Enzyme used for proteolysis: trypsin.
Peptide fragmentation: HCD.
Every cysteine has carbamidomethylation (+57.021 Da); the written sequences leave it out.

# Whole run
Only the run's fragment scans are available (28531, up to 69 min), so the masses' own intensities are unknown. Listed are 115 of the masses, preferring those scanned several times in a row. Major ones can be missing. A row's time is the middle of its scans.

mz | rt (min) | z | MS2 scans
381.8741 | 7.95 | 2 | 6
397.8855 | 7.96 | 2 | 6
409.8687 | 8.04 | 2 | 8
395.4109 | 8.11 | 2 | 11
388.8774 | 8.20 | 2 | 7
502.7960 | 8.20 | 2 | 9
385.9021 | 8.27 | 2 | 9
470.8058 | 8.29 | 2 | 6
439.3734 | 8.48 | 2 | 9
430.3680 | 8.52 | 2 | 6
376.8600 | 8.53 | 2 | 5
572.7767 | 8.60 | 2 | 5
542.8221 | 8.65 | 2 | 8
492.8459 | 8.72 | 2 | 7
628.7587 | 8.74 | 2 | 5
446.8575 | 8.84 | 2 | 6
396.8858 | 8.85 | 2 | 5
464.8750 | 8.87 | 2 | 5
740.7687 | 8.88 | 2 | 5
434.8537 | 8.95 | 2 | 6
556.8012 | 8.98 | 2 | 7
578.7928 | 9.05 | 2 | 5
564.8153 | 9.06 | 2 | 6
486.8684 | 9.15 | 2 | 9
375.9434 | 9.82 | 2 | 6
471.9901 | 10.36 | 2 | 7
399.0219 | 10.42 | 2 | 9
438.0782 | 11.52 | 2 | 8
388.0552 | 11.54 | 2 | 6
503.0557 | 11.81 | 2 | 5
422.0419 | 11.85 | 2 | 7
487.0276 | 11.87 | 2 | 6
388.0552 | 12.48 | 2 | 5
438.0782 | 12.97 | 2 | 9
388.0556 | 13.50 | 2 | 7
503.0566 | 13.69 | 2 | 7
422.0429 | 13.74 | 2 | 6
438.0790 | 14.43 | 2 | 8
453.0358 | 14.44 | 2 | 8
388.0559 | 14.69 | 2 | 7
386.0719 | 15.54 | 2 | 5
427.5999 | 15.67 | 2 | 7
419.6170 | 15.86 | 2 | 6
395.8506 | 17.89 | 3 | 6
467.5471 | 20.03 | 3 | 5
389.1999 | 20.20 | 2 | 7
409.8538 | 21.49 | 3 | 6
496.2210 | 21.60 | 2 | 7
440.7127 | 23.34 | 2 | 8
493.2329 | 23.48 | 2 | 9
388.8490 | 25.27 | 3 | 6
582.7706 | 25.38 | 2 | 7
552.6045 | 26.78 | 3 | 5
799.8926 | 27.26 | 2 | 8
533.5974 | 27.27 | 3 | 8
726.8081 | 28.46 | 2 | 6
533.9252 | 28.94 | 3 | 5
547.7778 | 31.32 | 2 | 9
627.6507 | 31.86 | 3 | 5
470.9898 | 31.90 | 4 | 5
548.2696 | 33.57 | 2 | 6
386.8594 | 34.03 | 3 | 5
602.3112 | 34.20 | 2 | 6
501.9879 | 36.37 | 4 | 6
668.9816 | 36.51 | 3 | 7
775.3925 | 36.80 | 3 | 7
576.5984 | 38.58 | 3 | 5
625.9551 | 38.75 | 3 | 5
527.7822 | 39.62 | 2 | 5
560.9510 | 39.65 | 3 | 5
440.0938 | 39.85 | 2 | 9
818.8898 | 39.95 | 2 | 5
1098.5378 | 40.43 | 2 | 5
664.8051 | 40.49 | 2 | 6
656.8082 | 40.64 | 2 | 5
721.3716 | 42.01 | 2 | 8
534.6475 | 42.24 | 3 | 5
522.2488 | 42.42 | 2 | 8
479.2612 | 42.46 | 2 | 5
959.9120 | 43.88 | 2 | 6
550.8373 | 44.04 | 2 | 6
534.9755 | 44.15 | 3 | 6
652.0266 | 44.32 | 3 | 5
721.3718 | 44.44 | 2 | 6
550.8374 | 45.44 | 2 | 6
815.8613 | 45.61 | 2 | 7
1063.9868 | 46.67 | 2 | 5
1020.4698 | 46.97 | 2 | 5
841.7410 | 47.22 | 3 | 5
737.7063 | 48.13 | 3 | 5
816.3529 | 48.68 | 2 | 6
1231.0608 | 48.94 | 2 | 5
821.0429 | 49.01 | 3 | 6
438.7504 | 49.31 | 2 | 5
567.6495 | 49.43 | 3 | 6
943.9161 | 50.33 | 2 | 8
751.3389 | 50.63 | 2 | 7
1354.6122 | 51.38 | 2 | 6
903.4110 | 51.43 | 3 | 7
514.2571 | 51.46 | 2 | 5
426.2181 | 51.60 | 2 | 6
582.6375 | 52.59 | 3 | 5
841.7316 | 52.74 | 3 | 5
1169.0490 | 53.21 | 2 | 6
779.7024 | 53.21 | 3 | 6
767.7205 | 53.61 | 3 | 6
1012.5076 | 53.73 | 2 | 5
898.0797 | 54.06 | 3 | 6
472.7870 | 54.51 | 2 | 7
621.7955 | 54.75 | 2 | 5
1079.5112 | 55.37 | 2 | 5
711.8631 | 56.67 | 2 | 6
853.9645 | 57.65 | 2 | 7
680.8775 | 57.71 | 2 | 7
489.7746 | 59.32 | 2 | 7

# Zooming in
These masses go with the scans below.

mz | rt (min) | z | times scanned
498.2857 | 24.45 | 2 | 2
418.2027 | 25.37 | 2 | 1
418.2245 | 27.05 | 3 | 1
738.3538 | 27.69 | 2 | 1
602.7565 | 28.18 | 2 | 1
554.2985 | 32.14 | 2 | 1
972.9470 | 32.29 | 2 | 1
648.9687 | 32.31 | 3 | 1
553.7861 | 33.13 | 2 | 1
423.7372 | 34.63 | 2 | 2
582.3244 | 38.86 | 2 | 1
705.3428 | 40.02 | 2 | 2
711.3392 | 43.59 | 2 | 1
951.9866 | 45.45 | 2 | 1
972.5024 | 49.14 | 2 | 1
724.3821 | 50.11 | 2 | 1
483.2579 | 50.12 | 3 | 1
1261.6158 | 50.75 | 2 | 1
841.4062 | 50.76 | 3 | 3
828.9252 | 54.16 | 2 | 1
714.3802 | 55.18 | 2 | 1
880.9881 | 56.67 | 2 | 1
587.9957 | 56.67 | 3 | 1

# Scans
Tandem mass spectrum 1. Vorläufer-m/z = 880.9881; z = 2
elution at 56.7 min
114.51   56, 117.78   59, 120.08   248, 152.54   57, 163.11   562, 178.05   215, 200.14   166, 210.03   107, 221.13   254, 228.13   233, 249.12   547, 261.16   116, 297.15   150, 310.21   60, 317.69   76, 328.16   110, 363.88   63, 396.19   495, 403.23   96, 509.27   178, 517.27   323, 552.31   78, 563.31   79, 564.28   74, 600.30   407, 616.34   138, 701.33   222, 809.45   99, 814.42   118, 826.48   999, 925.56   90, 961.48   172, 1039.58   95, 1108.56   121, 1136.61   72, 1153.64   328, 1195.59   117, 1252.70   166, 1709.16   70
Putative peptide: TFFLVNNVPLVNQQK
ID confidence: confident, 99%
Marked peaks: 403.23 (y3), 517.27 (y4), 616.34 (y5), 826.48 (y7), 925.56 (y8), 1039.58 (y9), 1153.64 (y10), 1252.70 (y11), 249.12 (b2), 396.19 (b3), 509.27 (b4), 809.45 (y7-NH3), 1136.61 (y10-NH3), 221.13 (a2), 261.16 (int. FL), 310.21 (int. VPL), 328.16 (int. VNN), 552.31 (int. PLVNQ), 120.08 (imm F)

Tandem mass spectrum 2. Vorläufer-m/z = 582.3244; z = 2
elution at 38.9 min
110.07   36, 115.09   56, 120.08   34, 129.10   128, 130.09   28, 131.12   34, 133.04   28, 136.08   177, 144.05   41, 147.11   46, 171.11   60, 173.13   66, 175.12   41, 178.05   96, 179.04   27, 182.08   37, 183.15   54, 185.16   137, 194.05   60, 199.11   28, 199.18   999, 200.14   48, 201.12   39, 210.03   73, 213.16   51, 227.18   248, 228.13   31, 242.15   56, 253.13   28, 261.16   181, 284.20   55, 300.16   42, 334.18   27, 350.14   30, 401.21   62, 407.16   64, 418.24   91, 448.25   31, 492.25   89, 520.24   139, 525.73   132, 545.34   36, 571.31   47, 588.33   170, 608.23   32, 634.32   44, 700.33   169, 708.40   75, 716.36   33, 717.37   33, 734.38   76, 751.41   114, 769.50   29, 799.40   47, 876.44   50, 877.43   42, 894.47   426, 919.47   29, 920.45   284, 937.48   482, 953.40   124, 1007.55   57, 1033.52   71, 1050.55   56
Putative peptide: IIGEYGLR[Deamidated]NK
ID confidence: likely, 65%
Lower-ranked matches: LIGEYGLR[Deamidated]NK (unlikely, 25%)
Marked peaks under the best match: 147.11 (y1), 261.16 (y2), 418.24 (y3), 751.41 (y6), 937.48 (y8), 227.18 (b2), 284.20 (b3), 129.10 (y1-H2O), 130.09 (y1-NH3), 401.21 (y3-NH3), 734.38 (y6-NH3), 919.47 (y8-H2O), 920.45 (y8-NH3), 199.18 (a2), 171.11 (int. IG), 300.16 (int. IGE), 334.18 (int. YGL), 350.14 (int. GEY), 407.16 (int. GEYG), 136.08 (imm Y)

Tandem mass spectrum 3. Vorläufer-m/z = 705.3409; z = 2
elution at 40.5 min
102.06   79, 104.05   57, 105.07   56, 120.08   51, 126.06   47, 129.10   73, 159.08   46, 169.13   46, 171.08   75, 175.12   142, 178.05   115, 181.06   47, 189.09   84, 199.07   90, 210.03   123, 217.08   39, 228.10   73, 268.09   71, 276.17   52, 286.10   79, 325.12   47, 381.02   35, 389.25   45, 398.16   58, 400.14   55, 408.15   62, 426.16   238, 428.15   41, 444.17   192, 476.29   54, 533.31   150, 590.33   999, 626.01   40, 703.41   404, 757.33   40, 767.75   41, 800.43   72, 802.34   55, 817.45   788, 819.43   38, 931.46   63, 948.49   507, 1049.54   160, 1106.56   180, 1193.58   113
Putative peptide: ESSGTMNLGGSLTR
ID confidence: confident, 99%
Marked peaks: 175.12 (y1), 276.17 (y2), 389.25 (y3), 476.29 (y4), 533.31 (y5), 590.33 (y6), 703.41 (y7), 817.45 (y8), 948.49 (y9), 1049.54 (y10), 1106.56 (y11), 1193.58 (y12), 217.08 (b2), 800.43 (y8-NH3), 931.46 (y9-NH3), 199.07 (b2-H2O), 286.10 (b3-H2O), 444.17 (b5-H2O), 802.34 (b8-H2O), 102.06 (a1), 189.09 (a2), 159.08 (int. GT), 104.05 (imm M)

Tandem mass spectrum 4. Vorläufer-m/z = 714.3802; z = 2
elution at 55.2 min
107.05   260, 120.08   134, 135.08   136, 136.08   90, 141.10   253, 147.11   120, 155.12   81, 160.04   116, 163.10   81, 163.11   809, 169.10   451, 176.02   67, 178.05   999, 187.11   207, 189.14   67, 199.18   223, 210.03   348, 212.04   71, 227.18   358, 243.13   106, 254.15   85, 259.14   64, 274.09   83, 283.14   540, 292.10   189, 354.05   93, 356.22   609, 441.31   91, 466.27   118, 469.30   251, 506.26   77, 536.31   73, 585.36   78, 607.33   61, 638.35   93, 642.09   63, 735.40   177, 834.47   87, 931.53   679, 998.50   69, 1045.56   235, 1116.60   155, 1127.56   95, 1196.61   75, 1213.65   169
Putative peptide: DVPANPVAQELFK
ID confidence: confident, 99%
Marked peaks: 147.11 (y1), 536.31 (y4), 735.40 (y6), 834.47 (y7), 931.53 (y8), 466.27 (y8++), 1045.56 (y9), 1116.60 (y10), 1213.65 (y11), 607.33 (y11++), 1196.61 (y11-NH3), 187.11 (a2), 283.14 (int. PAN), 120.08 (imm F)

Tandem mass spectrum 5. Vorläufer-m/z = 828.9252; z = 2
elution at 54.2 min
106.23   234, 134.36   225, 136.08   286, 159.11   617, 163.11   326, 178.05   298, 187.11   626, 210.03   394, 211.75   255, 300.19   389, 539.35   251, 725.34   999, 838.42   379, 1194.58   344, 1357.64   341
Putative peptide: SVIYENLIGASEFSK
ID confidence: probable, 90%
Marked peaks: 725.34 (y7), 838.42 (y8), 1194.58 (y11), 1357.64 (y12), 187.11 (b2), 300.19 (b3), 159.11 (a2), 136.08 (imm Y)

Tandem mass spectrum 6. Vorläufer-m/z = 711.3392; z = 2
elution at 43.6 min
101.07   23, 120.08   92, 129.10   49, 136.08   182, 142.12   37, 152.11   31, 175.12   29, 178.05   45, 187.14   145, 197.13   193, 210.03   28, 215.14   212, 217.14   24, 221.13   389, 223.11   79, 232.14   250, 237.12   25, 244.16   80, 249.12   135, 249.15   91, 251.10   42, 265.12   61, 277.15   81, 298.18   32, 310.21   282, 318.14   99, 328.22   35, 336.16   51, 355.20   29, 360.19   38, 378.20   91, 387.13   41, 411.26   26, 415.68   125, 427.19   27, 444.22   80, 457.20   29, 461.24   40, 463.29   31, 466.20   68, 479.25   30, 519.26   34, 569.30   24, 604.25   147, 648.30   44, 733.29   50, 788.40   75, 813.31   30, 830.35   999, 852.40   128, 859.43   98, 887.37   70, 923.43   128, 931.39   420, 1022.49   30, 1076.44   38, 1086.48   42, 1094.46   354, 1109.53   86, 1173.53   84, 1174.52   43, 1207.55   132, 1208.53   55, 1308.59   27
Putative peptide: LTLYTPECPDGR
ID confidence: confident, 99%
Marked peaks: 175.12 (y1), 232.14 (y2), 444.22 (y4), 604.25 (y5), 733.29 (y6), 830.35 (y7), 415.68 (y7++), 931.39 (y8), 466.20 (y8++), 1094.46 (y9), 1207.55 (y10), 1308.59 (y11), 215.14 (b2), 328.22 (b3), 427.19 (y4-NH3), 457.20 (y8-H2O++), 1076.44 (y9-H2O), 197.13 (b2-H2O), 310.21 (b3-H2O), 187.14 (a2), 237.12 (int. YT-CO), 265.12 (int. YT), 277.15 (int. LY), 360.19 (int. TLY-H2O), 378.20 (int. TLY), 387.13 (int. PEC), 479.25 (int. TLYT), 136.08 (imm Y)

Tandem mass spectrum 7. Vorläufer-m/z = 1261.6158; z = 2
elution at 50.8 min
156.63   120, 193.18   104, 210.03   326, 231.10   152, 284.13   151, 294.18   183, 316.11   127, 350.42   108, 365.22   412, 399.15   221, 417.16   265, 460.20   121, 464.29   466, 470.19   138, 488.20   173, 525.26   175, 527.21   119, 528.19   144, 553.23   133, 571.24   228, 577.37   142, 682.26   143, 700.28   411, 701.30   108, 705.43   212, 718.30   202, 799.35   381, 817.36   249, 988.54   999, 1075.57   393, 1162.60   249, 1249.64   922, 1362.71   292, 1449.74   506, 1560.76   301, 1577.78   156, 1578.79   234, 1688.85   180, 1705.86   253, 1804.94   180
Putative peptide: ATEDATEVQQSISSSPGEGAIVAFK
ID confidence: confident, 99%
Marked peaks: 294.18 (y2), 365.22 (y3), 464.29 (y4), 577.37 (y5), 705.43 (y7), 988.54 (y10), 1075.57 (y11), 1162.60 (y12), 1249.64 (y13), 1362.71 (y14), 1449.74 (y15), 1705.86 (y17), 1804.94 (y18), 417.16 (b4), 488.20 (b5), 718.30 (b7), 817.36 (b8), 1560.76 (y16-NH3), 1688.85 (y17-NH3), 284.13 (b3-H2O), 399.15 (b4-H2O), 470.19 (b5-H2O), 571.24 (b6-H2O), 700.28 (b7-H2O), 799.35 (b8-H2O), 460.20 (a5), 231.10 (int. TE), 316.11 (int. EDA), 525.26 (int. PGEGAI)

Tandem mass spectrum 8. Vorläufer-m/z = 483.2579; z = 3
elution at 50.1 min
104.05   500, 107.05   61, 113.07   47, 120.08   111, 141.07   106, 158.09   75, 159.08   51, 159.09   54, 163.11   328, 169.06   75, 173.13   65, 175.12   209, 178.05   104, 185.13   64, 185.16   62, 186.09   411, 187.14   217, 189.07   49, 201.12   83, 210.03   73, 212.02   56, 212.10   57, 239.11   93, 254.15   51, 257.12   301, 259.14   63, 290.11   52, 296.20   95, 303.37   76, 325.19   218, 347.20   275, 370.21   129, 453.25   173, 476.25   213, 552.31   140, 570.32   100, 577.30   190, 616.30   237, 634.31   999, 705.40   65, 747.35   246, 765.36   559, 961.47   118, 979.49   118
Putative peptide: ANALVTIMGTEATR
ID confidence: confident, 99%
Marked peaks: 175.12 (y1), 347.20 (y3), 476.25 (y4), 577.30 (y5), 634.31 (y6), 765.36 (y7), 979.49 (y9), 186.09 (b2), 257.12 (b3), 370.21 (b4), 570.32 (b6), 259.14 (y2-NH3), 616.30 (y6-H2O), 747.35 (y7-H2O), 169.06 (b2-NH3), 552.31 (b6-H2O), 158.09 (a2), 141.07 (int. GT-H2O), 159.08 (int. GT), 173.13 (int. VT-CO), 185.13 (int. AL), 189.07 (int. MG), 201.12 (int. VT), 290.11 (int. MGT), 104.05 (imm M)

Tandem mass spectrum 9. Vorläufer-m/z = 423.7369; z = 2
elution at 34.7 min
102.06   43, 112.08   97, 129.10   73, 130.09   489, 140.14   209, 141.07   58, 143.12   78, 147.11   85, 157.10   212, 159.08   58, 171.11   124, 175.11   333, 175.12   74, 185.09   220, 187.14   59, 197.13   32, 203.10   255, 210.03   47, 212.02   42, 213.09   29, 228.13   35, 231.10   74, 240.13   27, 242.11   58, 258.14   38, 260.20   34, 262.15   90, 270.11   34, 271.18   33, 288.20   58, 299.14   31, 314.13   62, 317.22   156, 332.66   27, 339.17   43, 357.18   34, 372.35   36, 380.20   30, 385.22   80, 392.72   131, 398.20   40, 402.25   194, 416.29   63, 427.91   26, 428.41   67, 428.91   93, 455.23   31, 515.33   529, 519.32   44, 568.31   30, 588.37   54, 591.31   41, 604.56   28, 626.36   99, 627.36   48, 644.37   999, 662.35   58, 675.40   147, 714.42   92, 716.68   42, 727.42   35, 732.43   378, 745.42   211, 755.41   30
Putative peptide: TTELNLR
ID confidence: confident, 99%
Marked peaks: 175.12 (y1), 288.20 (y2), 402.25 (y3), 515.33 (y4), 644.37 (y5), 745.42 (y6), 203.10 (b2), 271.18 (y2-NH3), 385.22 (y3-NH3), 626.36 (y5-H2O), 727.42 (y6-H2O), 185.09 (b2-H2O), 314.13 (b3-H2O), 175.11 (a2), 213.09 (int. TE-H2O), 228.13 (int. LN), 231.10 (int. TE), 339.17 (int. ELN-H2O), 357.18 (int. ELN), 102.06 (imm E)
Probably co-isolated: LGSATVGLK, 2+, precursor 423.26. Ions: 147.11 (y1), 171.11 (b2), 258.14 (b3), 260.20 (y2), 317.22 (y3), 416.29 (y4), 588.37 (y6), 675.40 (y7), 732.43 (y8)

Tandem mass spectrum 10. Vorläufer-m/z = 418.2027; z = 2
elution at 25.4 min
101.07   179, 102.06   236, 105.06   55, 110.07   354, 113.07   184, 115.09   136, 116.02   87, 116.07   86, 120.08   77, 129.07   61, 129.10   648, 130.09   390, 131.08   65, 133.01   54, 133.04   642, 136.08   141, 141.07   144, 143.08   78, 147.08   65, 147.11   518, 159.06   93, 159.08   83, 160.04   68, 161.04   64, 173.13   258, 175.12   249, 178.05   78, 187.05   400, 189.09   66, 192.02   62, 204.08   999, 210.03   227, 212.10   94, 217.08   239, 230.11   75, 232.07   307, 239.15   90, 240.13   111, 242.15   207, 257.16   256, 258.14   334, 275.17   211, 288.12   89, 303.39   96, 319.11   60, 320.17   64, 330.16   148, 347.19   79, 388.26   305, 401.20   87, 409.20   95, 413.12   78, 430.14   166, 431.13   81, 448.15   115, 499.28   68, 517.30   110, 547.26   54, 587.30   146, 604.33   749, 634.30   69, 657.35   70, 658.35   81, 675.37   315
Putative peptide: CASELQK
ID confidence: confident, 99%
Marked peaks: 147.11 (y1), 275.17 (y2), 388.26 (y3), 517.30 (y4), 604.33 (y5), 675.37 (y6), 232.07 (b2), 319.11 (b3), 448.15 (b4), 129.10 (y1-H2O), 130.09 (y1-NH3), 257.16 (y2-H2O), 258.14 (y2-NH3), 499.28 (y4-H2O), 587.30 (y5-NH3), 657.35 (y6-H2O), 430.14 (b4-H2O), 133.04 (a1), 204.08 (a2), 409.20 (parent-H2O++), 131.08 (int. AS-CO), 141.07 (int. AS-H2O), 159.08 (int. AS), 189.09 (int. SE-CO), 217.08 (int. SE), 242.15 (int. LQ), 288.12 (int. ASE), 330.16 (int. SEL), 401.20 (int. ASEL), 101.07 (imm Q), 102.06 (imm E)

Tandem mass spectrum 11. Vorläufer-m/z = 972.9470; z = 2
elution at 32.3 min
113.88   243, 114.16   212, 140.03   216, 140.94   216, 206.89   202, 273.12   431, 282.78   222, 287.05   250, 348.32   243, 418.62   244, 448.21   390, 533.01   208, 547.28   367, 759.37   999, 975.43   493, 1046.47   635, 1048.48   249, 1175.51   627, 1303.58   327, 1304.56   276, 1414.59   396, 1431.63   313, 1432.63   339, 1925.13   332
Putative peptide: AASGQVQQEASEPDVSEGR
ID confidence: probable, 90%
Marked peaks: 448.21 (y4), 547.28 (y5), 759.37 (y7), 975.43 (y9), 1046.47 (y10), 1175.51 (y11), 1303.58 (y12), 1431.63 (y13), 1414.59 (y13-NH3), 273.12 (int. SGQ), 1432.63 (y13 isotope)

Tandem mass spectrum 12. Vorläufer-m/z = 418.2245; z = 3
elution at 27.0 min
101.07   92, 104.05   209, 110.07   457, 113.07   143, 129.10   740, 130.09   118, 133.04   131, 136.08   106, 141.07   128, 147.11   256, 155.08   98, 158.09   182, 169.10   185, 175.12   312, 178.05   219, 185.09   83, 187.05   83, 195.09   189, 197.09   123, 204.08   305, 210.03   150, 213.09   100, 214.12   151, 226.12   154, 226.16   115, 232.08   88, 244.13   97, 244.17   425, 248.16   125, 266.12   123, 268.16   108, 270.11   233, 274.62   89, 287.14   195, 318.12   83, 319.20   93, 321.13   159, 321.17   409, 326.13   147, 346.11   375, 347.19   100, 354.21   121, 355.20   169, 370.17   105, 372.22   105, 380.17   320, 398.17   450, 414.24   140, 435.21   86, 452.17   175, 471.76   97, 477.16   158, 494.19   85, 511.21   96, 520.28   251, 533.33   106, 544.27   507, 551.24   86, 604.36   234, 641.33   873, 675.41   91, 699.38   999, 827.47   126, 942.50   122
Putative peptide: VNPDKPQEAVR
ID confidence: probable, 95%
Marked peaks: 175.12 (y1), 699.38 (y6), 827.47 (y7), 414.24 (y7++), 942.50 (y8), 471.76 (y8++), 520.28 (y9++), 347.19 (y9+++), 214.12 (b2), 158.09 (y1-NH3), 197.09 (b2-NH3), 101.07 (imm Q)
Probably co-isolated: NAGHMVPGDQPK, 3+, precursor 417.54. Ions: 147.11 (y1), 244.17 (y2), 372.22 (y3), 380.17 (b4), 511.21 (b5), 544.27 (y5), 641.33 (y6)

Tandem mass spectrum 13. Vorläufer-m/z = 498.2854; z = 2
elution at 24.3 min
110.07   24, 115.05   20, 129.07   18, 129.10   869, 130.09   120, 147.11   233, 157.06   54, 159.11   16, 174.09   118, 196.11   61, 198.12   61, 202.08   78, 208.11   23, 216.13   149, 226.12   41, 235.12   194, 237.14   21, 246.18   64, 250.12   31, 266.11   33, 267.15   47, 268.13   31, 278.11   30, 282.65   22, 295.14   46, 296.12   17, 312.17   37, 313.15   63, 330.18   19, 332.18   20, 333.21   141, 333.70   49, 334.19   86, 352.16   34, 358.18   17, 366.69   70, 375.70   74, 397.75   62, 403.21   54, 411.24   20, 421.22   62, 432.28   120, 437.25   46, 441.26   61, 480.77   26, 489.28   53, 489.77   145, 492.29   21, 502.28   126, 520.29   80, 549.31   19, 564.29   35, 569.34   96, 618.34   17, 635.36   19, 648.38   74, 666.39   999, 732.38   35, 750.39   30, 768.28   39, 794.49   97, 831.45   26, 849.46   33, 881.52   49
Putative peptide: NSKPHVSVK
ID confidence: confident, 99%
Marked peaks: 147.11 (y1), 246.18 (y2), 333.21 (y3), 432.28 (y4), 569.34 (y5), 666.39 (y6), 333.70 (y6++), 794.49 (y7), 397.75 (y7++), 881.52 (y8), 441.26 (y8++), 202.08 (b2), 330.18 (b3), 564.29 (b5), 282.65 (b5++), 332.18 (b6++), 750.39 (b7), 375.70 (b7++), 849.46 (b8), 129.10 (y1-H2O), 130.09 (y1-NH3), 648.38 (y6-H2O), 312.17 (b3-H2O), 313.15 (b3-NH3), 732.38 (b7-H2O), 366.69 (b7-H2O++), 831.45 (b8-H2O), 174.09 (a2), 489.28 (parent-H2O++), 489.77 (parent-NH3++), 198.12 (int. SK-H2O), 216.13 (int. SK), 235.12 (int. PH), 237.14 (int. HV), 334.19 (int. PHV), 421.22 (int. PHVS), 520.29 (int. PHVSV), 110.07 (imm H)

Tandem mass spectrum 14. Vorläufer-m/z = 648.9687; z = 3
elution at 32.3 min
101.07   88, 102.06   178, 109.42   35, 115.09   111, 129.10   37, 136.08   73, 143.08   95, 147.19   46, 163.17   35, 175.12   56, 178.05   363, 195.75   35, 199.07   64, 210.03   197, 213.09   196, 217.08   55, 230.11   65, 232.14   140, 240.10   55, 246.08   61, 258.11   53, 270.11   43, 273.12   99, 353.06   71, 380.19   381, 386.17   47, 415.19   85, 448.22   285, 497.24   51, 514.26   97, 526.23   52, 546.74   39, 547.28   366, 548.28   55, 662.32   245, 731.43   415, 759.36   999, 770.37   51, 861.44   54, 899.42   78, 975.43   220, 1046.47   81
The same neutral mass as scan 11, in a different charge state and at about the same time. Recurring here: that scan's y4, y5, y7, y9 and y10.
Putative peptide: AASGQVQQEASEPDVSEGR
ID confidence: confident, 99%
Marked peaks: 175.12 (y1), 232.14 (y2), 448.22 (y4), 547.28 (y5), 662.32 (y6), 759.36 (y7), 380.19 (y7++), 975.43 (y9), 1046.47 (y10), 143.08 (b2), 230.11 (b3), 415.19 (b5), 514.26 (b6), 770.37 (b8), 899.42 (b9), 497.24 (b6-NH3), 115.09 (a2), 199.07 (int. SE-H2O), 213.09 (int. PD), 217.08 (int. SE), 240.10 (int. QE-H2O), 258.11 (int. QE), 273.12 (int. SGQ), 386.17 (int. QQE), 101.07 (imm Q), 102.06 (imm E)

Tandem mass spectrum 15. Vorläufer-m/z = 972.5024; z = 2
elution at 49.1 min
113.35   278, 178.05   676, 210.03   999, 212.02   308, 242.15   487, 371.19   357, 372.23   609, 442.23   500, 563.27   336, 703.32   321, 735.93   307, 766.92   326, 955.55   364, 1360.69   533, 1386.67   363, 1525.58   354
Putative peptide: LQEAVAARDAELLATEDK via the M+1 peak
ID confidence: possible, 60%
Lower-ranked matches: anything else (possible, 40%)
Marked peaks: 563.27 (y5), 242.15 (b2), 371.19 (b3), 442.23 (b4)

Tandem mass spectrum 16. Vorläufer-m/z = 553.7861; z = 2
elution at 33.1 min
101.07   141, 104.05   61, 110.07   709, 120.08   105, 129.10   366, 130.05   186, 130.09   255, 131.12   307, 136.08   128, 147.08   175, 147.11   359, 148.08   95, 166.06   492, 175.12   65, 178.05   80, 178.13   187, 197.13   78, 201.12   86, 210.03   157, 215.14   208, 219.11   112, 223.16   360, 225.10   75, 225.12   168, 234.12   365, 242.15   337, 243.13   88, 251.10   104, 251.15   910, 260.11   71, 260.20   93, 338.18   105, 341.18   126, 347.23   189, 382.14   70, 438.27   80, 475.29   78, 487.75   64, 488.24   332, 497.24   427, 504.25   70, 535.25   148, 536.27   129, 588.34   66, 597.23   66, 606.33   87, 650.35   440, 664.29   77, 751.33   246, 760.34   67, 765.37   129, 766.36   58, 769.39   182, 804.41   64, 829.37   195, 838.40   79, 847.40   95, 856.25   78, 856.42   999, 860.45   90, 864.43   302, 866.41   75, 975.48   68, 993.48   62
Putative peptide: LHSYMQSLK
ID confidence: confident, 99%
Marked peaks: 147.11 (y1), 260.20 (y2), 347.23 (y3), 475.29 (y4), 606.33 (y5), 769.39 (y6), 856.42 (y7), 993.48 (y8), 497.24 (y8++), 251.15 (b2), 338.18 (b3), 760.34 (b6), 129.10 (y1-H2O), 130.09 (y1-NH3), 975.48 (y8-H2O), 488.24 (y8-H2O++), 829.37 (b7-H2O), 223.16 (a2), 201.12 (int. SL), 225.10 (int. HS), 251.10 (int. SY), 260.11 (int. MQ), 382.14 (int. SYM), 101.07 (imm Q), 104.05 (imm M), 110.07 (imm H), 136.08 (imm Y)

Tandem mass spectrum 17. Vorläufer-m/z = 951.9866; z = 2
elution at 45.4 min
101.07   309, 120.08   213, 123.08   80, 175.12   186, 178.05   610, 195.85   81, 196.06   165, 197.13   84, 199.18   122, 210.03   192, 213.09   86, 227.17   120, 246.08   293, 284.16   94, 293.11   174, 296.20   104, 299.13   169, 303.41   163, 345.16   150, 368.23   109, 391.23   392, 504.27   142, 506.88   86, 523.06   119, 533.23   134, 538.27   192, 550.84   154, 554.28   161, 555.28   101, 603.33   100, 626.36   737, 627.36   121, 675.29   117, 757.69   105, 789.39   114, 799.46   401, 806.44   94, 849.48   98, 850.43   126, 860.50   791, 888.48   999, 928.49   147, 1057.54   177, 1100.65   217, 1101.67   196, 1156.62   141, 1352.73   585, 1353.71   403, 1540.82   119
Putative peptide: FSQTSPVVEEPVVVEEK
ID confidence: confident, 99%
Marked peaks: 504.27 (y4), 603.33 (y5), 799.46 (y7), 928.49 (y8), 1057.54 (y9), 1156.62 (y10), 1352.73 (y12), 1540.82 (y14), 345.16 (b3-H2O), 533.23 (b5-H2O), 284.16 (int. SPV), 296.20 (int. PVV), 554.28 (int. PVVEE), 101.07 (imm Q), 120.08 (imm F)

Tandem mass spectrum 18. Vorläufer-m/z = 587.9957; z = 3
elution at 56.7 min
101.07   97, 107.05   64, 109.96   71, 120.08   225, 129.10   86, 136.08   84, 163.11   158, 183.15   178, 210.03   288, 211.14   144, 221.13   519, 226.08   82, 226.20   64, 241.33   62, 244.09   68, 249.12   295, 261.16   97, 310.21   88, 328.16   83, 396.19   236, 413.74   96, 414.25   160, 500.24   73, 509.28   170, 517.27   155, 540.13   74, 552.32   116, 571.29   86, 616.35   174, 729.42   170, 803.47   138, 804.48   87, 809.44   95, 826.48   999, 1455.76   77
Putative peptide: TFFLVNNVPLVNQQK via the M+1 peak
ID confidence: confident, 99%
Marked peaks: 517.27 (y4), 616.35 (y5), 729.42 (y6), 826.48 (y7), 413.74 (y7++), 249.12 (b2), 396.19 (b3), 509.28 (b4), 129.10 (y1-H2O), 221.13 (a2), 183.15 (int. PL-CO), 211.14 (int. PL), 261.16 (int. FL), 310.21 (int. VPL), 328.16 (int. VNN), 552.32 (int. PLVNQ), 101.07 (imm Q), 120.08 (imm F), 414.25 (y7++ isotope)

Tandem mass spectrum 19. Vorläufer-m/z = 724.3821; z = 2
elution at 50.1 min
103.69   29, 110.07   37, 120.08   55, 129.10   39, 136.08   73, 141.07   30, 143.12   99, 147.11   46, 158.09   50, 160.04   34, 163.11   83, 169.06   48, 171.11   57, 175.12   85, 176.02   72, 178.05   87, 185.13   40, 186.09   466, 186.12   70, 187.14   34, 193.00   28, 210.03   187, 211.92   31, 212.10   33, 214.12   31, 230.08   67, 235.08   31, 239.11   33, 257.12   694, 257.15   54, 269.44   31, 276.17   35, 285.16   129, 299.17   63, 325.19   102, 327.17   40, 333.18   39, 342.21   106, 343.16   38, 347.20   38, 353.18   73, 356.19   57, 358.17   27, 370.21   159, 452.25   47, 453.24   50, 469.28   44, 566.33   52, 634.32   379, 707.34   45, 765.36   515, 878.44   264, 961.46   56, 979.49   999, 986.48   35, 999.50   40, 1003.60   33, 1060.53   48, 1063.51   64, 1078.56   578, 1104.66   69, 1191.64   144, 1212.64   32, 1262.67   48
The same neutral mass as scan 8, at another charge and at about the same time. The peaks in common include that scan's b2, b3, b4, y1, y3, y6, y7 and y9.
Putative peptide: ANALVTIMGTEATR
ID confidence: confident, 99%
Marked peaks: 175.12 (y1), 276.17 (y2), 347.20 (y3), 634.32 (y6), 765.36 (y7), 878.44 (y8), 979.49 (y9), 1078.56 (y10), 1191.64 (y11), 1262.67 (y12), 186.09 (b2), 257.12 (b3), 370.21 (b4), 469.28 (b5), 169.06 (b2-NH3), 239.11 (b3-H2O), 353.18 (b4-NH3), 452.25 (b5-NH3), 158.09 (a2), 342.21 (a4), 185.13 (int. AL), 299.17 (int. NAL)
Probably co-isolated: GLNVDQLNM[Oxidation]LGEK, 2+, precursor 723.87. Ions: 147.11 (y1), 171.11 (b2), 285.16 (b3), 333.18 (y3), 707.34 (y6), 1063.51 (y9)

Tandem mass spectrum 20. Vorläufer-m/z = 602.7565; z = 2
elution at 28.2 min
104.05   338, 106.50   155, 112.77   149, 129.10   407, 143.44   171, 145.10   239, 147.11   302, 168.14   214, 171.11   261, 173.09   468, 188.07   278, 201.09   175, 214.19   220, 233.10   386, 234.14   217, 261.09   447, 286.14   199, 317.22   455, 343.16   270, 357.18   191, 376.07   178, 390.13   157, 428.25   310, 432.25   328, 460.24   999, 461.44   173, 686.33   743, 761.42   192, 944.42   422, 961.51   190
Putative peptide: MEEEPEPESK
ID confidence: confident, 99%
Marked peaks: 147.11 (y1), 234.14 (y2), 460.24 (y4), 686.33 (y6), 944.42 (y8), 261.09 (b2), 390.13 (b3), 129.10 (y1-H2O), 286.14 (y5-H2O++), 233.10 (a2), 104.05 (imm M)

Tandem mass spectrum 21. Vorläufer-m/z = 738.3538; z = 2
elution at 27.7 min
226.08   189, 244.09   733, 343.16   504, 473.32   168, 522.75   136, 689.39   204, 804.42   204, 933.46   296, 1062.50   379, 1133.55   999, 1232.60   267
Putative peptide: NEVAEEDSEAVKR
ID confidence: confident, 99%
Marked peaks: 473.32 (y4), 689.39 (y6), 804.42 (y7), 933.46 (y8), 1062.50 (y9), 1133.55 (y10), 1232.60 (y11), 244.09 (b2), 343.16 (b3), 522.75 (y9-H2O++), 226.08 (b2-H2O)

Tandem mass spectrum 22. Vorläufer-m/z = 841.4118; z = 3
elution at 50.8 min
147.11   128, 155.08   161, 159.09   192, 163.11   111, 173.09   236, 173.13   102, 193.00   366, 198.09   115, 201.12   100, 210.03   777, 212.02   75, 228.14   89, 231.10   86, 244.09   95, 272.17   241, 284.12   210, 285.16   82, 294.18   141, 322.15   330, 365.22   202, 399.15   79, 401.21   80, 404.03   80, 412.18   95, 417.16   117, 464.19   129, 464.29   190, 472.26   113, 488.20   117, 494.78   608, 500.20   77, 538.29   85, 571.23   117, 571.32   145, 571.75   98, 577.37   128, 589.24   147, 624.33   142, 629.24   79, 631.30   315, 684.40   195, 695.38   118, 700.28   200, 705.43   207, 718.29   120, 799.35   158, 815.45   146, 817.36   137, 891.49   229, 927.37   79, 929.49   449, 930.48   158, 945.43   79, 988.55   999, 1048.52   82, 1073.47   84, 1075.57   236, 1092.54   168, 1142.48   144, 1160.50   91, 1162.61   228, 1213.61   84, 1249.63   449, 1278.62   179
The same neutral mass as scan 7, in a different charge state and at about the same time. Recurring here: scan 7's y3, y4, y5, y7, y10, y11, y12 and y13.
Putative peptide: ATEDATEVQQSISSSPGEGAIVAFK
ID confidence: confident, 99%
Marked peaks: 147.11 (y1), 294.18 (y2), 365.22 (y3), 464.29 (y4), 577.37 (y5), 705.43 (y7), 891.49 (y9), 988.55 (y10), 494.78 (y10++), 1075.57 (y11), 538.29 (y11++), 1162.61 (y12), 1249.63 (y13), 173.09 (b2), 417.16 (b4), 488.20 (b5), 589.24 (b6), 718.29 (b7), 817.36 (b8), 945.43 (b9), 1073.47 (b10), 1160.50 (b11), 155.08 (b2-H2O), 284.12 (b3-H2O), 399.15 (b4-H2O), 571.23 (b6-H2O), 700.28 (b7-H2O), 799.35 (b8-H2O), 1142.48 (b11-H2O), 173.13 (int. SI-CO), 201.12 (int. SI), 228.14 (int. VQ), 231.10 (int. TE), 244.09 (int. GEG), 412.18 (int. PGEGA)

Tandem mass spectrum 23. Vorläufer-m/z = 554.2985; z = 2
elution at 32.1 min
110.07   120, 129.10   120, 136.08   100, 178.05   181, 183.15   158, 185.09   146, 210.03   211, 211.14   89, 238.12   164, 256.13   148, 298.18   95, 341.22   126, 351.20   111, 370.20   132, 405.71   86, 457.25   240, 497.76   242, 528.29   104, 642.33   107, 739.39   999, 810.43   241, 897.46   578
Putative peptide: LPSAPNAPANR
ID confidence: confident, 99%
Marked peaks: 457.25 (y4), 528.29 (y5), 642.33 (y6), 739.39 (y7), 370.20 (y7++), 810.43 (y8), 897.46 (y9), 497.76 (y10++), 211.14 (b2), 298.18 (b3), 351.20 (b4-H2O), 183.15 (a2), 185.09 (int. PS), 238.12 (int. PSA-H2O), 256.13 (int. PSA)

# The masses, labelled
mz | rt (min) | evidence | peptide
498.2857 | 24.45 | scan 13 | NSKPHVSVK
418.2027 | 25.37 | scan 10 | CASELQK
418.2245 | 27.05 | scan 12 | VNPDKPQEAVR
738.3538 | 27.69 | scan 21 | NEVAEEDSEAVKR
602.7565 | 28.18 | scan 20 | MEEEPEPESK
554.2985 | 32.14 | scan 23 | LPSAPNAPANR
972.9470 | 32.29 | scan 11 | AASGQVQQEASEPDVSEGR
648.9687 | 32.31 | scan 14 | AASGQVQQEASEPDVSEGR
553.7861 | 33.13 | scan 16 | LHSYMQSLK
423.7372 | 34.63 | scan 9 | TTELNLR
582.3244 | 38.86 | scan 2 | IIGEYGLR[Deamidated]NK (I or L uncertain)
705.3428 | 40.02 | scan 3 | ESSGTMNLGGSLTR
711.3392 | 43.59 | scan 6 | LTLYTPECPDGR
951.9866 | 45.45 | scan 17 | FSQTSPVVEEPVVVEEK
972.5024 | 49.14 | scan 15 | LQEAVAARDAELLATEDK via the M+1 peak (uncertain)
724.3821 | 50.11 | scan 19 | ANALVTIMGTEATR
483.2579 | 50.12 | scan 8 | ANALVTIMGTEATR
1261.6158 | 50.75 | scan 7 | ATEDATEVQQSISSSPGEGAIVAFK
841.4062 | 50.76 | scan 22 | ATEDATEVQQSISSSPGEGAIVAFK
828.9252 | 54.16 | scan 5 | SVIYENLIGASEFSK
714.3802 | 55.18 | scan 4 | DVPANPVAQELFK
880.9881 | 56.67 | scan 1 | TFFLVNNVPLVNQQK
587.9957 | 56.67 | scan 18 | TFFLVNNVPLVNQQK via the M+1 peak